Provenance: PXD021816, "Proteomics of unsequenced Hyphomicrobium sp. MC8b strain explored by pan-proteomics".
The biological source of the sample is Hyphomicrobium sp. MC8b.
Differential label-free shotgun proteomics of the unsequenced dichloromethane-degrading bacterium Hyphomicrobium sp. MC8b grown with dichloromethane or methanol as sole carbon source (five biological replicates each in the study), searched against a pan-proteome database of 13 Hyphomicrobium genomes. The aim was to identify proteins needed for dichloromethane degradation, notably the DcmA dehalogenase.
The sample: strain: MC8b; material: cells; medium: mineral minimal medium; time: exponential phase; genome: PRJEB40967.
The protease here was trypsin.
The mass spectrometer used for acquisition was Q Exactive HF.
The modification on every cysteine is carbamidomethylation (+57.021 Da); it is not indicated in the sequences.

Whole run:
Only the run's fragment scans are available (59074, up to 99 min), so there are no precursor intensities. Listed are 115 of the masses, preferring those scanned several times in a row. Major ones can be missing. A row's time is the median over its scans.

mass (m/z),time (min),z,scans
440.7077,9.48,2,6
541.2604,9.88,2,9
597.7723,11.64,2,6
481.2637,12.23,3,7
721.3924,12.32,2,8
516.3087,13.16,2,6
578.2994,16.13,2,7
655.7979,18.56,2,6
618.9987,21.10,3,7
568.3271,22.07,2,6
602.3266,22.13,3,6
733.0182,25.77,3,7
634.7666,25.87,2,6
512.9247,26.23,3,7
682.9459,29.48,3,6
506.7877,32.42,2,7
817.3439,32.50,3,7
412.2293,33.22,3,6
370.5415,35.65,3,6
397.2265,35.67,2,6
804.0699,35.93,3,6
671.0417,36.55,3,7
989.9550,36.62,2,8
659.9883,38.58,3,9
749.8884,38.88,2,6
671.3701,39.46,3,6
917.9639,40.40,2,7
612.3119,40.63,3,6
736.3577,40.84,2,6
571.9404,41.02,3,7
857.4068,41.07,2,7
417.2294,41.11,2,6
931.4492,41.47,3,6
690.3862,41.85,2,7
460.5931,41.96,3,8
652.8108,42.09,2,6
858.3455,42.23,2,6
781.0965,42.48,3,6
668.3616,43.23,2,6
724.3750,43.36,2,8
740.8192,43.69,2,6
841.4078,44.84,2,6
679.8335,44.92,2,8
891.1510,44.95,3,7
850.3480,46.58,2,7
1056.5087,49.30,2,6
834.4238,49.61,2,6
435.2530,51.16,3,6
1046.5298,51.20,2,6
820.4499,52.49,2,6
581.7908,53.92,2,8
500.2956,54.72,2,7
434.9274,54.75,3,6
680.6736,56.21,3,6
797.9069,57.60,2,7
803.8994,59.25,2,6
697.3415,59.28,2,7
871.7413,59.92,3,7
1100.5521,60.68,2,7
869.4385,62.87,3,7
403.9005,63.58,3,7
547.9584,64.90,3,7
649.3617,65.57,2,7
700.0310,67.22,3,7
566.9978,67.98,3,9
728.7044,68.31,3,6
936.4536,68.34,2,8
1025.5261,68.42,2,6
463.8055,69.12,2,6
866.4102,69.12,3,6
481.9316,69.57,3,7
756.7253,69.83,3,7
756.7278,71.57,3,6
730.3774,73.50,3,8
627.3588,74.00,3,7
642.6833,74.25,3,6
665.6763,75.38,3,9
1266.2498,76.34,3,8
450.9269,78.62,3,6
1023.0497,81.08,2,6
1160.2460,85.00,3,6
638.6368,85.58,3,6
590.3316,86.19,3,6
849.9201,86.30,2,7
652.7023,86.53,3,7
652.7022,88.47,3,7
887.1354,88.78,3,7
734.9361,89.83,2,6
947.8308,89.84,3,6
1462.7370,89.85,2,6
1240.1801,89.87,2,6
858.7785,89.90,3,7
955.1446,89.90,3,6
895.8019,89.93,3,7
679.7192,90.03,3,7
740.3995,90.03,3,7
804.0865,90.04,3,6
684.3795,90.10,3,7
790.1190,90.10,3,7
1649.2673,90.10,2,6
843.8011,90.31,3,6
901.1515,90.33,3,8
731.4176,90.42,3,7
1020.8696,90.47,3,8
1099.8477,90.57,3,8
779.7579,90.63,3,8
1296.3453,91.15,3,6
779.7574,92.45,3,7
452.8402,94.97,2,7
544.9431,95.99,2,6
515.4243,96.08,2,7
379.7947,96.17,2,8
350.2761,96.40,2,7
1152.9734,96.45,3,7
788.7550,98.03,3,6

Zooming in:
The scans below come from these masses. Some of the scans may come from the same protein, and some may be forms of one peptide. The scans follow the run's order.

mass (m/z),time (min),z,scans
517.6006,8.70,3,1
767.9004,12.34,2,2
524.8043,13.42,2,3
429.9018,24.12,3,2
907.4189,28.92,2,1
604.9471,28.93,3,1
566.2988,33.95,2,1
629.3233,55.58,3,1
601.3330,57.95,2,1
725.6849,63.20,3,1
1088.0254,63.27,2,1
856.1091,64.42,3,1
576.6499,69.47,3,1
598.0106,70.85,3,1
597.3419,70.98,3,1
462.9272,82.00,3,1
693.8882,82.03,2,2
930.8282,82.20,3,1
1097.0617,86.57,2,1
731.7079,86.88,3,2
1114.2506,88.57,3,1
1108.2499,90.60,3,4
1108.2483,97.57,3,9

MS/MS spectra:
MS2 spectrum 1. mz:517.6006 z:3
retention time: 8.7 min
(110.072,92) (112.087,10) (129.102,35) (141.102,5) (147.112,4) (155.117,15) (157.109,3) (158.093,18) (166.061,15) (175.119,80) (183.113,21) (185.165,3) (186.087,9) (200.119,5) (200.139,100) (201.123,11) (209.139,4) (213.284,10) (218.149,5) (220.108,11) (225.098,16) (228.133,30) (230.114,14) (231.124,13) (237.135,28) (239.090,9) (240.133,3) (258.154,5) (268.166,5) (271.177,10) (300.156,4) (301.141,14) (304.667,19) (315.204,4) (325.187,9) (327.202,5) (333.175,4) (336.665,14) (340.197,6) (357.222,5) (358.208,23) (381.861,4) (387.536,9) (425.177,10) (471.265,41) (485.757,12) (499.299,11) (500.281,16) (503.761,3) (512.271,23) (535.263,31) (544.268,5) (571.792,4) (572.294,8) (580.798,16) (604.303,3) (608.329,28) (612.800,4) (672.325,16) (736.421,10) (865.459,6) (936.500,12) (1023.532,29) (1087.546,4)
Peak annotations: 200.139 = a2, 110.072 = imm(H), 175.119 = y1, 471.265 = y4-64, 535.263 = y4, 228.133 = b2, 1023.532 = y9-64, 608.329 = y5-64, 512.271 = y9-64^2, 304.667 = y5-64^2, 158.093 = y1-17, 580.798 = y10-64^2, 672.325 = y5, 336.665 = y5^2, 936.500 = y8-64, 736.421 = y6-64, 112.087 = imm(R-17), 425.177 = int. HSAE, 865.459 = y7-64, 357.222 = y3-64, 327.202 = b3, 544.268 = y9^2, 258.154 = y2-64, 1087.546 = y9, 612.800 = y10^2, 157.109 = y1-18
First choice: NLVHSAEKHNVM[Oxidation]R (99%)
From: a variant or close relative of 3-isopropylmalate dehydrogenase (leuB, N0B7P7, Hyphomicrobium denitrificans)

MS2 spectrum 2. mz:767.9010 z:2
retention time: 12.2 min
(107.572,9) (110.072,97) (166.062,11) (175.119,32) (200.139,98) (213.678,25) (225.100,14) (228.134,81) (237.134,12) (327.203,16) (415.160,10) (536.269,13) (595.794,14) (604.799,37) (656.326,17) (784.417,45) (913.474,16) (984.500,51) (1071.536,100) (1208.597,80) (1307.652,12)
Against scan 1, this peptide measures about 15.99 Da lighter. The peaks in common include scan 1's b2, b3 and y1. Shifted by that mass, divided by the ion's charge: scan 1's y5 to 656.326, y9 to 1071.536, y9^2 to 536.269, y10^2 to 604.799.
Peak annotations: 1071.536 = y9, 200.139 = a2, 110.072 = imm(H), 228.134 = b2, 1208.597 = y10, 984.500 = y8, 784.417 = y6, 604.799 = y10^2, 175.119 = y1, 656.326 = y5, 327.203 = b3, 913.474 = y7, 225.100 = int. HS, 595.794 = y10-18^2, 536.269 = y9^2, 237.134 = int. VH, 1307.652 = y11
First choice: NLVHSAEKHNVMR (99%)
From: a variant or close relative of 3-isopropylmalate dehydrogenase (leuB, N0B7P7, Hyphomicrobium denitrificans)

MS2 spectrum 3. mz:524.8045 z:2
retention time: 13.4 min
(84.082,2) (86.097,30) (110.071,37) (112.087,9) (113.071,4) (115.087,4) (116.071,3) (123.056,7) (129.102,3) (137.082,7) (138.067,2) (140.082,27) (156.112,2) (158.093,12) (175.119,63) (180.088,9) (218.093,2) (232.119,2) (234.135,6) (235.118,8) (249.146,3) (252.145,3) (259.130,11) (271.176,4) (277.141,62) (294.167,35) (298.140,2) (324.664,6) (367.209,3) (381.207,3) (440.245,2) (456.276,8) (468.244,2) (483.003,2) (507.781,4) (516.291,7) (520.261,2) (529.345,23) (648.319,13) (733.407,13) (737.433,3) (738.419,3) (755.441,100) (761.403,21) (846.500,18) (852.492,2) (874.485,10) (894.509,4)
Peak annotations: 755.441 = y7, 175.119 = y1, 277.141 = b2-17, 110.071 = imm(H), 294.167 = b2, 86.097 = imm(L/I), 529.345 = y5, 761.403 = b7, 648.319 = b6, 733.407 = a7, 158.093 = y1-17, 874.485 = b8, 112.087 = imm(R-17), 456.276 = y8^2, 516.291 = parent-17^2, 324.664 = b6^2, 271.176 = y2-17, 894.509 = y8-17, 738.419 = y7-17, 737.433 = y7-18, 381.207 = b7^2, 520.261 = b4, 468.244 = int. PEAGL, 298.140 = int. PEA
First choice: HRPEAGLLR (99%)
From: 3-isopropylmalate dehydrogenase (leuB, N0B7P7, Hyphomicrobium denitrificans)

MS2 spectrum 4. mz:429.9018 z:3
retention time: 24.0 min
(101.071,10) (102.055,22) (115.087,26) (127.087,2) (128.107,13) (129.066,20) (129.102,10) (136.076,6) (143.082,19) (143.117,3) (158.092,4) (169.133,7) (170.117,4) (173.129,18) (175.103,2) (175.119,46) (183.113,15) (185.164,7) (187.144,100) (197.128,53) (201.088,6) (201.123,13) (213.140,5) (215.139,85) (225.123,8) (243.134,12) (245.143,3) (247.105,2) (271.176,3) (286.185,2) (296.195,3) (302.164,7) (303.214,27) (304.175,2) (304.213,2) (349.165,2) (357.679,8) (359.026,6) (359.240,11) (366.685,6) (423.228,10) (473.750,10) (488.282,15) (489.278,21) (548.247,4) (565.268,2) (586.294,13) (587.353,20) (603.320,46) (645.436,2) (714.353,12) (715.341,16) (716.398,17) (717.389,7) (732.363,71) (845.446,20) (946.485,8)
Peak annotations: 215.139 = a2, 732.363 = y6, 175.119 = y1, 603.320 = y5, 303.214 = y2, 102.055 = a1, 489.278 = y4, 845.446 = y7, 173.129 = int. VT-28, 715.341 = y6-17, 183.113 = int. VT-18, 201.123 = int. VT, 586.294 = y5-17, 243.134 = b2, 714.353 = y6-18, 423.228 = y7^2, 473.750 = y8^2, 357.679 = y6-18^2, 225.123 = b2-18, 302.164 = y5^2, 366.685 = y6^2, 158.092 = y1-17, 245.143 = y4^2, 286.185 = y2-17
First choice: EIVTLENGEKR (99%)
From: 3-isopropylmalate dehydrogenase (leuB, N0B7P7, Hyphomicrobium denitrificans)

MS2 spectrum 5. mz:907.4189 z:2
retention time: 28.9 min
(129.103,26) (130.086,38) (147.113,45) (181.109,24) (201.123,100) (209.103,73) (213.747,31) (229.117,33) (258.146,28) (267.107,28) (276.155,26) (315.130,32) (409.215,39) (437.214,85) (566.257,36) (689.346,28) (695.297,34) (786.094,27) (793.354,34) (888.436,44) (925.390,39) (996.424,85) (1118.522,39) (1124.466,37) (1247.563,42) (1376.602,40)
Peak annotations: 201.123 = a2, 437.214 = b4, 996.424 = b9, 209.103 = int. AH, 147.113 = y1, 888.436 = y8, 1247.563 = y11, 1376.602 = y12, 925.390 = b8, 409.215 = a4, 1118.522 = y10, 130.086 = y1-17, 1124.466 = b10, 566.257 = b5, 695.297 = b6, 229.117 = b2, 315.130 = int. AQD, 267.107 = int. HE, 258.146 = y2-18, 689.346 = y6, 276.155 = y2, 129.103 = y1-18, 181.109 = int. AH-28
First choice: DIAHEETEAQAQDVEK as its M+1 isotope (99%)
From: GTPase HflX (hflX, A0A1I7NWG1, Hyphomicrobium facile)

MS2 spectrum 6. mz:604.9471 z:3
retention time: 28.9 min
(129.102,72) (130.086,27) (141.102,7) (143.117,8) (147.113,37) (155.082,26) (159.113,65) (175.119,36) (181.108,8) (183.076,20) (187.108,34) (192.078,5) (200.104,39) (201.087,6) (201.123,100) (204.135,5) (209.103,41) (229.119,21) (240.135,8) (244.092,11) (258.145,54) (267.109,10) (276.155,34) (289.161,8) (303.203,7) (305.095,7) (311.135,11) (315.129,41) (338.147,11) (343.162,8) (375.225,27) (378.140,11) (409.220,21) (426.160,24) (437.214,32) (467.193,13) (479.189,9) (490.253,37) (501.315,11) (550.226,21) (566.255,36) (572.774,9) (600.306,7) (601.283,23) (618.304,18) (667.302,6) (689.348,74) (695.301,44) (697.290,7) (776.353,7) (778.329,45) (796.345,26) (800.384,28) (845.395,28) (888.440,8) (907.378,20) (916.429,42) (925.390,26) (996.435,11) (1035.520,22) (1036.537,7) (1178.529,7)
Peak annotations: 201.123 = a2, 689.348 = y6, 129.102 = y1-18, 258.145 = y2-18, 778.329 = b7-18, 695.301 = b6, 209.103 = int. AH, 315.129 = int. AQD, 200.104 = int. AQ, 147.113 = y1, 490.253 = y4, 566.255 = b5, 276.155 = y2, 437.214 = b4, 800.384 = y7-17, 375.225 = y3, 130.086 = y1-17, 925.390 = b8, 796.345 = b7, 601.283 = y5-17, 229.119 = b2, 409.220 = a4, 183.076 = int. EA-18, 907.378 = b8-18, 618.304 = y5, 996.435 = b9, 338.147 = int. AHE, 244.092 = int. QD, 267.109 = int. HE, 888.440 = y8, 181.108 = int. AH-28, 343.162 = int. QDV, 600.306 = y5-18, 667.302 = a6, 201.087 = int. EA
First choice: DIAHEETEAQAQDVEK (99%)
From: GTPase HflX (hflX, A0A1I7NWG1, Hyphomicrobium facile)

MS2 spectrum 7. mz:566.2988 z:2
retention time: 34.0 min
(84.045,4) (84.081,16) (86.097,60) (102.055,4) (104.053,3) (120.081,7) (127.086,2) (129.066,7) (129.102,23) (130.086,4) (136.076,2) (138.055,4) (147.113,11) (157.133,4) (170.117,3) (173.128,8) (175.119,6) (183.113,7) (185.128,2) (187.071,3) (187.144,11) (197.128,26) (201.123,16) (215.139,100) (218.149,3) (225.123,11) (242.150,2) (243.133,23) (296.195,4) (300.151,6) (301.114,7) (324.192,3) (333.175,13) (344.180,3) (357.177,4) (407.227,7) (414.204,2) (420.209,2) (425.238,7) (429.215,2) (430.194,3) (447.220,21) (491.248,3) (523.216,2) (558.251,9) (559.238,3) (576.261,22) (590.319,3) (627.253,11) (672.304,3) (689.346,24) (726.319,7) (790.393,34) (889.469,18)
Compared with scan 4, the neutral mass is about 156.10 Da lighter. Shared peaks include that scan's b2. Moved by the same mass: that scan's y2 to 147.113 (y1 here), y4 to 333.175 (y3 here), y5 to 447.220 (y4 here), y6 to 576.261 (y5 here), y7 to 689.346 (y6 here).
Peak annotations: 215.139 = a2, 86.097 = imm(L/I), 790.393 = y7, 689.346 = y6, 129.102 = y1-18, 243.133 = b2, 576.261 = y5, 447.220 = y4, 889.469 = y8, 84.081 = imm(K-17), 201.123 = int. VT, 333.175 = y3, 147.113 = y1, 225.123 = b2-18, 558.251 = y5-18, 173.128 = int. VT-28, 183.113 = int. VT-18, 425.238 = b4-18, 301.114 = int. ENG, 130.086 = y1-17, 84.045 = imm(E-18), 357.177 = int. LEN, 102.055 = a1, 187.071 = int. GE, 430.194 = y4-17, 324.192 = b3-18, 344.180 = int. TLE, 559.238 = y5-17
First choice: EIVTLENGEK (99%)
From: 3-isopropylmalate dehydrogenase (leuB, N0B7P7, Hyphomicrobium denitrificans)

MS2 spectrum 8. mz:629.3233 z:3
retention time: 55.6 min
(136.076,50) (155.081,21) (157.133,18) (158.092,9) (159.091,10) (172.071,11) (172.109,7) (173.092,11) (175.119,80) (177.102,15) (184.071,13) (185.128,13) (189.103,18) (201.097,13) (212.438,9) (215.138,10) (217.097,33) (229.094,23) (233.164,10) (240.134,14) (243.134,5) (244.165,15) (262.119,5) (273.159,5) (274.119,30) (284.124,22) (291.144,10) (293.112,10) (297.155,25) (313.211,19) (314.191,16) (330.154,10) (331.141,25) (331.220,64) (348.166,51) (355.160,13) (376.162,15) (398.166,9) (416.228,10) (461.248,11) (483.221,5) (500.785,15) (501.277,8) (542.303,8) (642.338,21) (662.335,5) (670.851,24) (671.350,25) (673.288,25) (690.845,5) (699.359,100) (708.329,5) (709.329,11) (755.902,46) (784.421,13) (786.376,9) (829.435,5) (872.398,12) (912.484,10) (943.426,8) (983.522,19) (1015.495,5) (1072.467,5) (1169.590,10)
Peak annotations: 699.359 = y13^2, 175.119 = y1, 331.220 = y2, 348.166 = a5, 755.902 = y14^2, 671.350 = y5-17, 670.851 = y12^2, 229.094 = b4, 284.124 = int. PGE, 155.081 = int. GP, 642.338 = y11^2, 983.522 = y8-17, 313.211 = y2-18, 314.191 = y2-17, 376.162 = b5, 500.785 = y8^2, 201.097 = a4, 355.160 = int. PGEA, 172.071 = b3, 1169.590 = y10-17, 215.138 = int. IE-28, 912.484 = y7-17, 158.092 = y1-17, 542.303 = y4-17, 690.845 = y13-17^2, 829.435 = y15^2, 662.335 = y12-17^2, 262.119 = int. GGF, 243.134 = int. IE, 483.221 = int. PGEAQ
First choice: GGGGFLGGPGEAQIELDRR (99%)
From: GTPase HflX (hflX, A0A1I7NWG1, Hyphomicrobium facile)

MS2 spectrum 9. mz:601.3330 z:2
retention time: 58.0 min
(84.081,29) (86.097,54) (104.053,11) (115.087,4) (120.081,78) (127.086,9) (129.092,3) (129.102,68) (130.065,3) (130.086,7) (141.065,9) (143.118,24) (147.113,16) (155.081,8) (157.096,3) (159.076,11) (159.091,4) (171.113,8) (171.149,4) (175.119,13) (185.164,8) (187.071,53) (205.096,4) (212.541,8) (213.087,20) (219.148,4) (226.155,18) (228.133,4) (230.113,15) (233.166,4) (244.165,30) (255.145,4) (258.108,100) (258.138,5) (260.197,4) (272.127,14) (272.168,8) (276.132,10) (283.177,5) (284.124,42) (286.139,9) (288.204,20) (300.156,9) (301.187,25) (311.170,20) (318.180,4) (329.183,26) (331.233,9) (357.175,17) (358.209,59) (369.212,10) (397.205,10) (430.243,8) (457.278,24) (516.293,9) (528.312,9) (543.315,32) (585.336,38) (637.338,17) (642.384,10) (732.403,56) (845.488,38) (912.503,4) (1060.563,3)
Peak annotations: 258.108 = b3, 120.081 = imm(F), 129.102 = y1-18, 358.209 = y4, 732.403 = y8, 86.097 = imm(L/I), 187.071 = b2, 845.488 = y9, 585.336 = y7, 244.165 = y2, 84.081 = imm(K-17), 329.183 = a4, 301.187 = y3, 457.278 = y5, 143.118 = int. AV-28, 311.170 = int. VGGP, 226.155 = y2-18, 357.175 = b4, 147.113 = y1, 230.113 = a3, 159.076 = a2, 276.132 = int. FGA, 286.139 = int. DAV, 127.086 = int. GP-28, 528.312 = y6, 171.113 = int. AV, 155.081 = int. GP, 130.086 = y1-17, 283.177 = y3-18, 318.180 = int. IFG, 205.096 = int. FG, 228.133 = int. GAV, 157.096 = int. VG
First choice: ADAVIFGAVGGPK (99%)
From: a variant or close relative of 3-isopropylmalate dehydrogenase (leuB, N0B7P7, Hyphomicrobium denitrificans)

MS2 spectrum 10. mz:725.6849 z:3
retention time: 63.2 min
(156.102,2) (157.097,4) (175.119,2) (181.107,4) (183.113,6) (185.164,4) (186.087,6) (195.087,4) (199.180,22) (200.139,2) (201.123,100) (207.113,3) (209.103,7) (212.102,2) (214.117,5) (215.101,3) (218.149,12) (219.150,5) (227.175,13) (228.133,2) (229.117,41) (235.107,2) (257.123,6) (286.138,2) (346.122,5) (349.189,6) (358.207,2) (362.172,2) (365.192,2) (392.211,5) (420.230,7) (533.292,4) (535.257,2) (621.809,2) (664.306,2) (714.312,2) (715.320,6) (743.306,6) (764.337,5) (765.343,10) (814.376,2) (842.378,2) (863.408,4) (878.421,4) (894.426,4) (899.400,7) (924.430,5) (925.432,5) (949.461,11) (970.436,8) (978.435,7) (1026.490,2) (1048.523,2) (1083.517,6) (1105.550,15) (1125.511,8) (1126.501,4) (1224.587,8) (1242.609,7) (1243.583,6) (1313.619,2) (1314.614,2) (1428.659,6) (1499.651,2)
Peak annotations: 201.123 = a2, 229.117 = b2, 1105.550 = y11, 218.149 = y2, 949.461 = y9, 765.343 = y7, 970.436 = b20-18^2, 1224.587 = y12-18, 1242.609 = y12, 420.230 = y4, 209.103 = int. AH, 1428.659 = y14, 349.189 = y3, 257.123 = int. GGAA, 186.087 = int. GGA, 346.122 = int. TDE, 924.430 = y19^2, 214.117 = int. VGG, 157.097 = int. VG, 878.421 = y8, 181.107 = int. AH-28, 195.087 = int. HG, 207.113 = int. AY-28, 200.139 = y2-18, 228.133 = int. GVA, 621.809 = y12^2, 235.107 = int. AY, 365.192 = int. AHGV, 1048.523 = y10
First choice: DLVGGAAYDAHGVAITDEAMAK (99%)
From: a variant or close relative of 3-isopropylmalate dehydrogenase (leuB, N0B7P7, Hyphomicrobium denitrificans)
Probable second peptide in the scan: LIVFDVNEETGSK, 2+, precursor 725.87. Ions: 227.175 = b2, 392.211 = y4, 764.337 = y7, 863.408 = y8, 978.435 = y9

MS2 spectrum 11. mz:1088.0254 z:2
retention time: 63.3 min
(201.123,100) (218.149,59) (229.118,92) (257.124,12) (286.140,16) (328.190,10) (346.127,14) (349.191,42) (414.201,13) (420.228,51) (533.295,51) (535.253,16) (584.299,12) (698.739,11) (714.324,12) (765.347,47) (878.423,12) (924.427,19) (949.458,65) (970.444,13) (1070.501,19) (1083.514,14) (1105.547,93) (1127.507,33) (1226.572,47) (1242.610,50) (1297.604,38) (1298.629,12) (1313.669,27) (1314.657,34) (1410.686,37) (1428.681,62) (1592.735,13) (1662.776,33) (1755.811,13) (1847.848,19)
Same neutral mass as scan 10, in a different charge state and at about the same time. The peaks in common include scan 10's y4, y7, y8, y9, y11, y12, y14 and y19^2.
Peak annotations: 201.123 = a2, 1105.547 = y11, 229.118 = b2, 949.458 = y9, 1428.681 = y14, 218.149 = y2, 420.228 = y4, 1242.610 = y12, 1226.572 = b13, 765.347 = y7, 349.191 = y3, 1297.604 = b14, 1410.686 = b15, 1127.507 = b12, 1662.776 = y16, 1313.669 = y13, 1070.501 = b11, 1847.848 = y19, 924.427 = y19^2, 970.444 = b20-18^2, 1755.811 = b18, 584.299 = b7, 257.124 = int. GGAA, 878.423 = y8, 328.190 = b3
First choice: DLVGGAAYDAHGVAITDEAMAK (95%)
From: a variant or close relative of 3-isopropylmalate dehydrogenase (leuB, N0B7P7, Hyphomicrobium denitrificans)

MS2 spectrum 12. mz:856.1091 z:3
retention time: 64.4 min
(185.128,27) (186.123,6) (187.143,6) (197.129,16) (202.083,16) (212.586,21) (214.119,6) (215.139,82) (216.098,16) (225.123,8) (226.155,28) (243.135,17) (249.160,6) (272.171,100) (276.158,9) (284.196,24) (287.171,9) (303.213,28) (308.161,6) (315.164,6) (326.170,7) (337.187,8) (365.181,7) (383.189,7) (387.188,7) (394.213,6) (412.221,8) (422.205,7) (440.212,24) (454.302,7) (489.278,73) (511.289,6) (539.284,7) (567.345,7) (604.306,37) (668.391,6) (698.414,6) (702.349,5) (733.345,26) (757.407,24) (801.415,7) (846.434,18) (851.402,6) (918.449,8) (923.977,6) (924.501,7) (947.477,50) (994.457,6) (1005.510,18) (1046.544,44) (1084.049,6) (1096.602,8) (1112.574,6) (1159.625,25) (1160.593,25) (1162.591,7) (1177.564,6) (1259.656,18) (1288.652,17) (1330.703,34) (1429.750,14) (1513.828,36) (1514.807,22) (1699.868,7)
Against scan 4, the neutral mass is about 1278.62 Da heavier. Recurring here: that scan's b2, y2 and y4.
Peak annotations: 215.139 = a2, 489.278 = y4, 947.477 = y8, 1046.544 = y9, 604.306 = y5, 1513.828 = y13, 226.155 = int. PK, 303.213 = y2, 733.345 = y6, 1159.625 = y10, 757.407 = y13^2, 440.212 = b5-18, 846.434 = y7, 1005.510 = y17^2, 243.135 = b2, 1288.652 = y11, 216.098 = int. TGG, 225.123 = b2-18, 412.221 = int. GEPK, 539.284 = b6-18, 1699.868 = y15, 1162.591 = y21^2, 326.170 = b3-18, 567.345 = int. PKEIV, 383.189 = b4-18, 801.415 = b15-18^2, 923.977 = y16^2, 315.164 = int. GEK, 214.119 = int. GGV, 702.349 = b7-18
First choice: ELTGGVYFGEPKEIVTLEN[Deamidated]GEKR (99%)
From: 3-isopropylmalate dehydrogenase (leuB, N0B7P7, Hyphomicrobium denitrificans)

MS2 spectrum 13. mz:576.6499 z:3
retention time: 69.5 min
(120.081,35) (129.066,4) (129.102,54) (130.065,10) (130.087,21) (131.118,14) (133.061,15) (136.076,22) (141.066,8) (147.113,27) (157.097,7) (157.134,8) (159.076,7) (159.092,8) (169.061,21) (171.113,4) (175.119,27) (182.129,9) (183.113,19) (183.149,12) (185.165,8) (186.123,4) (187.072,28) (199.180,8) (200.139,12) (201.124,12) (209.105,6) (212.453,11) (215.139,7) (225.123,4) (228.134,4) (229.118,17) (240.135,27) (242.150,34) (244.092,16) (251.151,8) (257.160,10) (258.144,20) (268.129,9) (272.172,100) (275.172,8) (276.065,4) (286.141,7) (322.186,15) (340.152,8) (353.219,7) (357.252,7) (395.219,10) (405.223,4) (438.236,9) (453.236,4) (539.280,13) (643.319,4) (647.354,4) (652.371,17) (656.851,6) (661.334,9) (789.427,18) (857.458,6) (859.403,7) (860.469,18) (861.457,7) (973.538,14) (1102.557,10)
Peak annotations: 129.102 = y1-18, 187.072 = b2, 147.113 = y1, 136.076 = imm(Y), 169.061 = b2-18, 130.087 = y1-17, 258.144 = a3, 789.427 = y6, 860.469 = y7, 652.371 = y5, 322.186 = int. LAH, 539.280 = y4, 257.160 = y2-18, 395.219 = y6^2, 268.129 = b3-18, 438.236 = y3, 275.172 = y2, 286.141 = b3, 159.076 = a2, 656.851 = y11-17^2
First choice: EGVLQVELAHLTYQK (99%)
From: GTPase HflX (hflX, A0A1I7NWG1, Hyphomicrobium facile)

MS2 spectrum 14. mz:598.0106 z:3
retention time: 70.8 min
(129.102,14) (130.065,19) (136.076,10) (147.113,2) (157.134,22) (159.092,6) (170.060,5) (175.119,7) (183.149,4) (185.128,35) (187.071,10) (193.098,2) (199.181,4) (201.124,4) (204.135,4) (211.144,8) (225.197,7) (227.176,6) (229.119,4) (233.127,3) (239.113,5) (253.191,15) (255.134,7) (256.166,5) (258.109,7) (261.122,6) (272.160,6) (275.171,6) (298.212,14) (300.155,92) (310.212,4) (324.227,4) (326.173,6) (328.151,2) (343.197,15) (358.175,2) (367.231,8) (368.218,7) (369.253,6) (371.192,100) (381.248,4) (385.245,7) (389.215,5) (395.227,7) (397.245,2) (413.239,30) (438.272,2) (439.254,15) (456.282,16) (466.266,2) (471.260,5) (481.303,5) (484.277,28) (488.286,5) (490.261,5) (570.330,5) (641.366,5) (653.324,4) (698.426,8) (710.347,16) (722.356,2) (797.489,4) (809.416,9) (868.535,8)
Peak annotations: 710.347 = y7, 129.102 = y1-18, 136.076 = imm(Y), 809.416 = y8, 698.426 = b6, 868.535 = b8, 211.144 = b2-17, 275.171 = y3, 471.260 = b4-17, 488.286 = b4, 490.261 = y5, 389.215 = y4, 204.135 = y2, 797.489 = b7, 653.324 = y6, 147.113 = y1
First choice: KVPYPIVAIVGYTNAGK as its M+2 isotope (90%)
From: GTPase HflX (hflX, A0A1I7NWG1, Hyphomicrobium facile)

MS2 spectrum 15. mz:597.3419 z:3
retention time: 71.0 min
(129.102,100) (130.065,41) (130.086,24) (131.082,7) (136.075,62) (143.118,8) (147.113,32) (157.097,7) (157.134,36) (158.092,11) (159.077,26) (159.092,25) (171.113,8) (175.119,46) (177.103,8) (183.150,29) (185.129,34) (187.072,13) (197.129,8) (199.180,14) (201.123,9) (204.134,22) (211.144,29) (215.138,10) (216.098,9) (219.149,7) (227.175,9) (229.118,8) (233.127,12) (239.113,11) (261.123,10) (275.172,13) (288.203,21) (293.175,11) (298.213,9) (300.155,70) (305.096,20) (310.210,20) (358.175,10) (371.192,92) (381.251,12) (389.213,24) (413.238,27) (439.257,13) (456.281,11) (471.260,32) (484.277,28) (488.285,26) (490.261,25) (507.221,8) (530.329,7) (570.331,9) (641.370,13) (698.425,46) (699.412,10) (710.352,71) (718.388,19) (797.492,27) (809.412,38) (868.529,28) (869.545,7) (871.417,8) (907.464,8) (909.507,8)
Peak annotations: 129.102 = y1-18, 710.352 = y7, 136.075 = imm(Y), 698.425 = b6, 809.412 = y8, 471.260 = b4-17, 147.113 = y1, 211.144 = b2-17, 868.529 = b8, 797.492 = b7, 488.285 = b4, 490.261 = y5, 130.086 = y1-17, 389.213 = y4, 204.134 = y2, 310.210 = int. PIV, 275.172 = y3, 641.370 = int. PYPIVA, 381.251 = int. PIVA, 293.175 = b5^2, 358.175 = int. PYP, 570.331 = int. PYPIV
First choice: KVPYPIVAIVGYTNAGK (90%)
From: GTPase HflX (hflX, A0A1I7NWG1, Hyphomicrobium facile)

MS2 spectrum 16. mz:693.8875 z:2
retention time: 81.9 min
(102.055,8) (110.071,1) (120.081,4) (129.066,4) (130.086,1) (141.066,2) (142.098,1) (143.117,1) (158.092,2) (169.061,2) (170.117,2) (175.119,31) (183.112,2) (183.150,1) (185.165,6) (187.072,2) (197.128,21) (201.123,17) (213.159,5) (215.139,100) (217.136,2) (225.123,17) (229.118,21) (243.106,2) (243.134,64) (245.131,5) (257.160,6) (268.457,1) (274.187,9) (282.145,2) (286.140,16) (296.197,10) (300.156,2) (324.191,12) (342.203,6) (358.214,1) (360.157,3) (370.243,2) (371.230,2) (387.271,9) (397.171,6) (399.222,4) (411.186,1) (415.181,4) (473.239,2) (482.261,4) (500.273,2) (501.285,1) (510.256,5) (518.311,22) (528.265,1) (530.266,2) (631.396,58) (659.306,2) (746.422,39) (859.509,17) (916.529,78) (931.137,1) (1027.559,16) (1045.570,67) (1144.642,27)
Peak annotations: 215.139 = a2, 916.529 = y8, 1045.570 = y9, 243.134 = b2, 631.396 = y5, 746.422 = y6, 175.119 = y1, 1144.642 = y10, 518.311 = y4, 229.118 = int. VE, 225.123 = b2-18, 859.509 = y7, 201.123 = int. VE-28, 286.140 = int. VEG, 1027.559 = y9-18, 324.191 = b3-18, 387.271 = y3, 274.187 = y2, 102.055 = a1, 185.165 = int. LV-28, 342.203 = b3, 257.160 = y2-17, 213.159 = int. LV, 245.131 = int. IM, 510.256 = b5-18, 399.222 = int. LVEG, 415.181 = int. EGLD, 360.157 = int. DIM, 370.243 = y3-17, 158.092 = y1-17, 300.156 = int. EGL, 217.136 = int. IM-28, 282.145 = int. EGL-18, 169.061 = int. EG-18, 473.239 = int. LDIM, 500.273 = a5, 187.072 = int. EG, 528.265 = b5, 358.214 = int. IMI, 501.285 = y4-17
First choice: ELVEGLDIMIVR (99%)
From: 3-isopropylmalate dehydrogenase (leuB, N0B7P7, Hyphomicrobium denitrificans)

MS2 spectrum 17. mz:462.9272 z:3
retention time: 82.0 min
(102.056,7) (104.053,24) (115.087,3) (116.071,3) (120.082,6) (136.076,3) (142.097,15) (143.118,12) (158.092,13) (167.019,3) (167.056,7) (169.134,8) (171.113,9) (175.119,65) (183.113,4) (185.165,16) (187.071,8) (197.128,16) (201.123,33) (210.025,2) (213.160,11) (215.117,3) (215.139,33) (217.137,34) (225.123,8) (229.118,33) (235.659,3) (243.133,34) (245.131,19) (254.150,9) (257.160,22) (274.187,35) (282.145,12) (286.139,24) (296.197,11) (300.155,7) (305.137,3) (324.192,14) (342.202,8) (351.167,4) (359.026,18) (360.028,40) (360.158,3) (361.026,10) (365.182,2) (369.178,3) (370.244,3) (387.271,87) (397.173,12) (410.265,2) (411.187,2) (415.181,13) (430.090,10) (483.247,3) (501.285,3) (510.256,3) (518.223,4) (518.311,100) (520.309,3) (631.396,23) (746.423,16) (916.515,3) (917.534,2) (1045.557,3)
Same neutral mass as scan 16, in a different charge state and at about the same time. Shared peaks include scan 16's b2, b3, y1, y2, y3, y4, y5 and y6.
Peak annotations: 518.311 = y4, 387.271 = y3, 175.119 = y1, 274.187 = y2, 243.133 = b2, 217.137 = int. IM-28, 201.123 = int. VE-28, 229.118 = int. VE, 215.139 = a2, 286.139 = int. VEG, 104.053 = imm(M), 631.396 = y5, 257.160 = y2-17, 245.131 = int. IM, 185.165 = int. LV-28, 746.423 = y6, 324.192 = b3-18, 158.092 = y1-17, 415.181 = int. EGLD, 282.145 = int. EGL-18, 143.118 = int. GL-28, 213.160 = int. LV, 171.113 = int. GL, 225.123 = b2-18, 342.202 = b3, 187.071 = int. EG, 300.155 = int. EGL, 102.056 = a1, 510.256 = b5-18, 370.244 = y3-17, 501.285 = y4-17, 360.158 = int. DIM
First choice: ELVEGLDIMIVR (99%)
From: 3-isopropylmalate dehydrogenase (leuB, N0B7P7, Hyphomicrobium denitrificans)

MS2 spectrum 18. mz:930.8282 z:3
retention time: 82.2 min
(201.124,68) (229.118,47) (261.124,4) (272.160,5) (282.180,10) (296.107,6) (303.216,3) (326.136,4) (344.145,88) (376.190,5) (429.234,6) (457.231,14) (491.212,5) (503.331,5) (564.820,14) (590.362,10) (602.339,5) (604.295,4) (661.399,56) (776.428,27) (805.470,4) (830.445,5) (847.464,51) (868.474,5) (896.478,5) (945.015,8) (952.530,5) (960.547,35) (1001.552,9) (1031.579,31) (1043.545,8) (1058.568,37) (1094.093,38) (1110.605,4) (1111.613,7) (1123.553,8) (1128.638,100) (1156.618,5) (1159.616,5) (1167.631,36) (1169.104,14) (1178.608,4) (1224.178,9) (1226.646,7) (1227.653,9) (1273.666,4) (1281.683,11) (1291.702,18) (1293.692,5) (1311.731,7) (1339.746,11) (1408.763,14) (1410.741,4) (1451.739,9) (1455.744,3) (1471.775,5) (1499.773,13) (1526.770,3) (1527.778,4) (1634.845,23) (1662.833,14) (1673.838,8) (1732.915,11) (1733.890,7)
Peak annotations: 1128.638 = y11, 344.145 = b3, 201.124 = a2, 661.399 = y6, 847.464 = y8, 229.118 = b2, 1094.093 = y20^2, 1058.568 = b9, 1167.631 = y21^2, 960.547 = y9, 1031.579 = y10, 776.428 = y7, 1634.845 = a14, 1291.702 = y12, 1662.833 = b14, 564.820 = y11^2, 457.231 = b4, 1499.773 = b13, 1732.915 = y16, 1339.746 = b12, 1281.683 = y23^2, 282.180 = int. PAI, 590.362 = y5, 1451.739 = y13, 1224.178 = y22^2, 1001.552 = y18^2, 1227.653 = b11 M+1, 945.015 = y17^2, 1111.613 = y11-17, 1226.646 = b11, 429.234 = a4, 503.331 = y4, 1471.775 = a13, 830.445 = y8-17, 376.190 = int. DLF, 326.136 = b3-18, 604.295 = b5, 261.124 = int. YP, 303.216 = y2
First choice: DLDLFANLRPAICYPALADASSLKR (99%)
From: 3-isopropylmalate dehydrogenase (leuB, N0B7P7, Hyphomicrobium denitrificans)

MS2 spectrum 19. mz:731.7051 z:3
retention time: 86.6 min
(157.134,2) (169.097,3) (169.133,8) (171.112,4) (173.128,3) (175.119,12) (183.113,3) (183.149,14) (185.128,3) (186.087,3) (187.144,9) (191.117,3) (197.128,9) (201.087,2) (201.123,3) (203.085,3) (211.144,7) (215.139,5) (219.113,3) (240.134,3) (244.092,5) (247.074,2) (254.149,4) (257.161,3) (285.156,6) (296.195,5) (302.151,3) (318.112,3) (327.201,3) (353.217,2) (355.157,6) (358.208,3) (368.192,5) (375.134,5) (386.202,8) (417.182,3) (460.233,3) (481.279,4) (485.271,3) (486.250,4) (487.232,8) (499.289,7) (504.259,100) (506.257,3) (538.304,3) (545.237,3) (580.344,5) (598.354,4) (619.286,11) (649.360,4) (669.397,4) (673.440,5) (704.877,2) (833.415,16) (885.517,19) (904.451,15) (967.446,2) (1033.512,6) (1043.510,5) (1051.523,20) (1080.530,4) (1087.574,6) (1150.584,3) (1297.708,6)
Peak annotations: 504.259 = y4, 1051.523 = y9, 833.415 = y7, 904.451 = y8, 175.119 = y1, 619.286 = y5, 187.144 = a2, 197.128 = b2-18, 487.232 = y4-17, 499.289 = b6, 1033.512 = y9-18, 285.156 = int. GAGV, 244.092 = int. DQ, 1043.510 = b11, 215.139 = b2, 580.344 = b7-18, 375.134 = int. MDQ, 669.397 = b8, 481.279 = b6-18, 171.112 = int. VA, 254.149 = b3-18, 598.354 = b7, 486.250 = y4-18, 302.151 = int. VAM, 1150.584 = y10, 219.113 = int. FA, 327.201 = int. AGVV, 417.182 = int. VAMD, 191.117 = int. FA-28, 318.112 = int. AMD, 186.087 = int. GAG, 203.085 = int. AM, 247.074 = int. MD
First choice: ITGAGVVAMDQVFATLDPTMR (99%)
From: GTPase HflX (hflX, A0A1I7NWG1, Hyphomicrobium facile)

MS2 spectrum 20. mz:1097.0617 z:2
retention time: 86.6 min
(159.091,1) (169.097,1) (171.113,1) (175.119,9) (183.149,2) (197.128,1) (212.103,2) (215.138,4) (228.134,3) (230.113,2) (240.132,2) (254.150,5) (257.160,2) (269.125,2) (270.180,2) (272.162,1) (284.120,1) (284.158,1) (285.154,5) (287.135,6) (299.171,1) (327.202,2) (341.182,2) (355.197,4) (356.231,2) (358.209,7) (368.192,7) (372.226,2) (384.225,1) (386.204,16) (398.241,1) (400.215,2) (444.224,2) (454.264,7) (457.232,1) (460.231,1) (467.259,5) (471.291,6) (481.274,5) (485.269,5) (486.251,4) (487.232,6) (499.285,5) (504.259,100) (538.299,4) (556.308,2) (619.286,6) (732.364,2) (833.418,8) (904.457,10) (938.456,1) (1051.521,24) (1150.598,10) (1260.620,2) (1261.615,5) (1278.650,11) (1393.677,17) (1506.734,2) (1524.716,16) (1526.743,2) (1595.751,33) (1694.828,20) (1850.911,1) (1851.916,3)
Same neutral mass as scan 19, at another charge and at about the same time. Recurring here: scan 19's b6, y1, y4, y5, y7, y8, y9 and y10.
Peak annotations: 504.259 = y4, 1595.751 = y14, 1051.521 = y9, 1694.828 = y15, 1393.677 = y12, 1524.716 = y13, 1278.650 = y11, 1150.598 = y10, 904.457 = y8, 175.119 = y1, 833.418 = y7, 287.135 = int. TGAG, 471.291 = a6, 487.232 = y4-17, 619.286 = y5, 499.285 = b6, 1261.615 = y11-17, 254.150 = b3-18, 481.274 = b6-18, 285.154 = int. GAGV, 215.138 = b2, 486.251 = y4-18, 228.134 = int. QV, 212.103 = int. TGA-18, 372.226 = a5, 230.113 = int. TGA, 732.364 = y6, 270.180 = int. VVA, 327.202 = int. AGVV, 400.215 = b5, 197.128 = b2-18, 1850.911 = y17, 171.113 = int. VA, 272.162 = b3
First choice: ITGAGVVAMDQVFATLDPTMR (99%)
From: GTPase HflX (hflX, A0A1I7NWG1, Hyphomicrobium facile)

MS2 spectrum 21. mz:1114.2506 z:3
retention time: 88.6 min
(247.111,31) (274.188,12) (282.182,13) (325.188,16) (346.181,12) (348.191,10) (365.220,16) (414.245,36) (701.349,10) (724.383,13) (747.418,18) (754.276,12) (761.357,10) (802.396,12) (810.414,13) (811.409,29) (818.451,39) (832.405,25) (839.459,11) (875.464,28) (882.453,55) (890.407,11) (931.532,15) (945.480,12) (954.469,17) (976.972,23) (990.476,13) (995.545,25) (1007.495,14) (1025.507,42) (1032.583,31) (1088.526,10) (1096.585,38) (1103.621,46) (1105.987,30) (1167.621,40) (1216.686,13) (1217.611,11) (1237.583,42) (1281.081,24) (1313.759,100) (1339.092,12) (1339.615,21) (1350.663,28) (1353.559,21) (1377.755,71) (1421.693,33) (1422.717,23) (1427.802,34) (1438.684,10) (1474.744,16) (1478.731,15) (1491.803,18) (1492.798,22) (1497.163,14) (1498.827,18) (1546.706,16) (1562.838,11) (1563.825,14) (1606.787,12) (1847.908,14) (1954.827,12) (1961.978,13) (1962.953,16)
Peak annotations: 1313.759 = y13-64, 1377.755 = y13, 882.453 = y8, 1103.621 = y11-64, 1237.583 = b12, 1025.507 = b10, 1167.621 = y11, 818.451 = y8-64, 1096.585 = y10, 1421.693 = b14, 1032.583 = y10-64, 811.409 = y7, 1350.663 = b13, 995.545 = y9, 1492.798 = y14, 747.418 = y7-64, 954.469 = b9, 1478.731 = b15, 931.532 = y9-64, 1007.495 = b10-18, 1563.825 = y15, 724.383 = y6, 810.414 = b7, 282.182 = int. PIA, 348.191 = b3
First choice: ALYEPVHGSAPDIAGKGLAN[Deamidated]PIATIASFAM[Oxidation]ALR as its M+1 isotope (55%); ALYEPVHGSAPDIAGKGLANPIATIASFAM[Oxidation]ALR as its M+2 isotope (35%)
A deamidated peptide is hard to tell from a heavier isotope of the unmodified one.
From: a variant or close relative of 3-isopropylmalate dehydrogenase (leuB, N0B7P7, Hyphomicrobium denitrificans)

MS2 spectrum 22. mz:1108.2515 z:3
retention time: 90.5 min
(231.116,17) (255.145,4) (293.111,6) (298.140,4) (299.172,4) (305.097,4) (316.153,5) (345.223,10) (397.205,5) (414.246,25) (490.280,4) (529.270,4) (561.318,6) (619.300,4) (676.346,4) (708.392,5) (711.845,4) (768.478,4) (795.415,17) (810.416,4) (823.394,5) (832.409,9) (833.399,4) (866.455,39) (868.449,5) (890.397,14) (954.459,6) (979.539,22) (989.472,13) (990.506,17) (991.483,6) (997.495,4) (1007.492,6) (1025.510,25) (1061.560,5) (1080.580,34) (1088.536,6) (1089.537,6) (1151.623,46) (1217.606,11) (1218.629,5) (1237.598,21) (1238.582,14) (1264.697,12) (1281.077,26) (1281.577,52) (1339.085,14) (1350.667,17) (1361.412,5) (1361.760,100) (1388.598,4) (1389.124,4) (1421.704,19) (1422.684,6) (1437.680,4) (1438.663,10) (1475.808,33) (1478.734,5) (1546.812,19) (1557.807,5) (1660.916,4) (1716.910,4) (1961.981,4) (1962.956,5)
Peak annotations: 1361.760 = y13, 1151.623 = y11, 866.455 = y8, 1080.580 = y10, 1475.808 = y14, 1025.510 = b10, 979.539 = y9, 1237.598 = b12, 1421.704 = b14, 1546.812 = y15, 1350.667 = b13, 795.415 = y7, 1264.697 = y12, 954.459 = b9, 561.318 = y5, 1007.492 = b10-18, 293.111 = int. YE, 1478.734 = b15, 708.392 = y6, 397.205 = int. APDI, 810.416 = b7, 490.280 = y4, 1961.981 = b20, 299.172 = int. LAN, 619.300 = b12^2
First choice: ALYEPVHGSAPDIAGKGLANPIATIASFAMALR (90%)
From: a variant or close relative of 3-isopropylmalate dehydrogenase (leuB, N0B7P7, Hyphomicrobium denitrificans)

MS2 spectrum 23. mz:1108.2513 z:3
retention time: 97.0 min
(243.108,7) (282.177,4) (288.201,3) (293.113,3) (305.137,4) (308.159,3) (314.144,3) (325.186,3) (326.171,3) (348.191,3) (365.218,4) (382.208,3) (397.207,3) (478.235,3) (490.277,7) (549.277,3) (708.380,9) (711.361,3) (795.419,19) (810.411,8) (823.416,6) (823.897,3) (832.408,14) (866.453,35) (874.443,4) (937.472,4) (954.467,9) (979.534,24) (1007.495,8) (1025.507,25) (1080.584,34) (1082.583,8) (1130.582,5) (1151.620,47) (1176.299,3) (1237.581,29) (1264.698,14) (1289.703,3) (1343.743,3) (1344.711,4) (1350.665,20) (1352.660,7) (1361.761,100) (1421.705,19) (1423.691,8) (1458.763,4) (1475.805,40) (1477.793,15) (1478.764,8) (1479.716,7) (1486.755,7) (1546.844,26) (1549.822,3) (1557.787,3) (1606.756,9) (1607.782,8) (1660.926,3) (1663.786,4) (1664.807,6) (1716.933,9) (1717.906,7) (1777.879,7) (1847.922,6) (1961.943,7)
The same precursor as scan 22, but 7 min later. Recurring here: that scan's y8, y9, y10, y11, y12, y13, y14 and y15.
Peak annotations: 1361.761 = y13, 1151.620 = y11, 1475.805 = y14, 866.453 = y8, 1080.584 = y10, 1237.581 = b12, 1546.844 = y15, 1025.507 = b10, 979.534 = y9, 1350.665 = b13, 1421.705 = b14, 795.419 = y7, 1264.698 = y12, 954.467 = b9, 708.380 = y6, 1716.933 = y17, 810.411 = b7, 1007.495 = b10-18, 490.277 = y4, 823.416 = b17-18^2, 1458.763 = y14-17, 1344.711 = y13-17, 288.201 = y2, 549.277 = int. PVHGSA, 348.191 = b3, 711.361 = b14^2, 1343.743 = y13-18, 326.171 = int. EPV, 823.897 = b17-17^2, 293.113 = int. YE, 325.186 = int. NPI, 397.207 = int. APDI, 308.159 = int. EPV-18
First choice: ALYEPVHGSAPDIAGKGLANPIATIASFAMALR (90%)
From: a variant or close relative of 3-isopropylmalate dehydrogenase (leuB, N0B7P7, Hyphomicrobium denitrificans)

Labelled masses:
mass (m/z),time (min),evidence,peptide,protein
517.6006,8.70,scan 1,NLVHSAEKHNVM[Oxidation]R,a variant or close relative of leuB
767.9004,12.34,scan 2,NLVHSAEKHNVMR,a variant or close relative of leuB
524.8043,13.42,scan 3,HRPEAGLLR,leuB
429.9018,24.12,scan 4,EIVTLENGEKR,leuB
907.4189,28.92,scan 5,DIAHEETEAQAQDVEK as its M+1 isotope,hflX
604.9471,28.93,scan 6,DIAHEETEAQAQDVEK,hflX
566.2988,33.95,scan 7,EIVTLENGEK,leuB
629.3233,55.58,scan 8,GGGGFLGGPGEAQIELDRR,hflX
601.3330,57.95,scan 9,ADAVIFGAVGGPK,a variant or close relative of leuB
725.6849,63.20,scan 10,DLVGGAAYDAHGVAITDEAMAK,a variant or close relative of leuB
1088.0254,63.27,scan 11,DLVGGAAYDAHGVAITDEAMAK,a variant or close relative of leuB
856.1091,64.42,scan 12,ELTGGVYFGEPKEIVTLEN[Deamidated]GEKR,leuB
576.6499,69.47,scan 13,EGVLQVELAHLTYQK,hflX
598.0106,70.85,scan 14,KVPYPIVAIVGYTNAGK as its M+2 isotope,hflX
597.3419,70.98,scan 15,KVPYPIVAIVGYTNAGK,hflX
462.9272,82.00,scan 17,ELVEGLDIMIVR,leuB
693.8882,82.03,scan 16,ELVEGLDIMIVR,leuB
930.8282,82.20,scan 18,DLDLFANLRPAICYPALADASSLKR,leuB
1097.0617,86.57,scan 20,ITGAGVVAMDQVFATLDPTMR,hflX
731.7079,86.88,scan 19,ITGAGVVAMDQVFATLDPTMR,hflX
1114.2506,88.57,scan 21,ALYEPVHGSAPDIAGKGLAN[Deamidated]PIATIASFAM[Oxidation]ALR as its M+1 isotope (uncertain),a variant or close relative of leuB
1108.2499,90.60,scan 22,ALYEPVHGSAPDIAGKGLANPIATIASFAMALR,a variant or close relative of leuB
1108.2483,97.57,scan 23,ALYEPVHGSAPDIAGKGLANPIATIASFAMALR,a variant or close relative of leuB

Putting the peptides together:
- Scans 1, 2, 3, 4, 7, 9, 10, 11, 12, 16, 17, 18, 21, 22 and 23: 10 peptides of 3-isopropylmalate dehydrogenase (leuB, N0B7P7, Hyphomicrobium denitrificans) or of its close relatives.
- Scans 5, 6, 8, 13, 14, 15, 19 and 20: 5 peptides of GTPase HflX (hflX, A0A1I7NWG1, Hyphomicrobium facile). These scans cover residues 159-173, 188-206, 235-251, 258-278 and 326-341 of its 472 residues.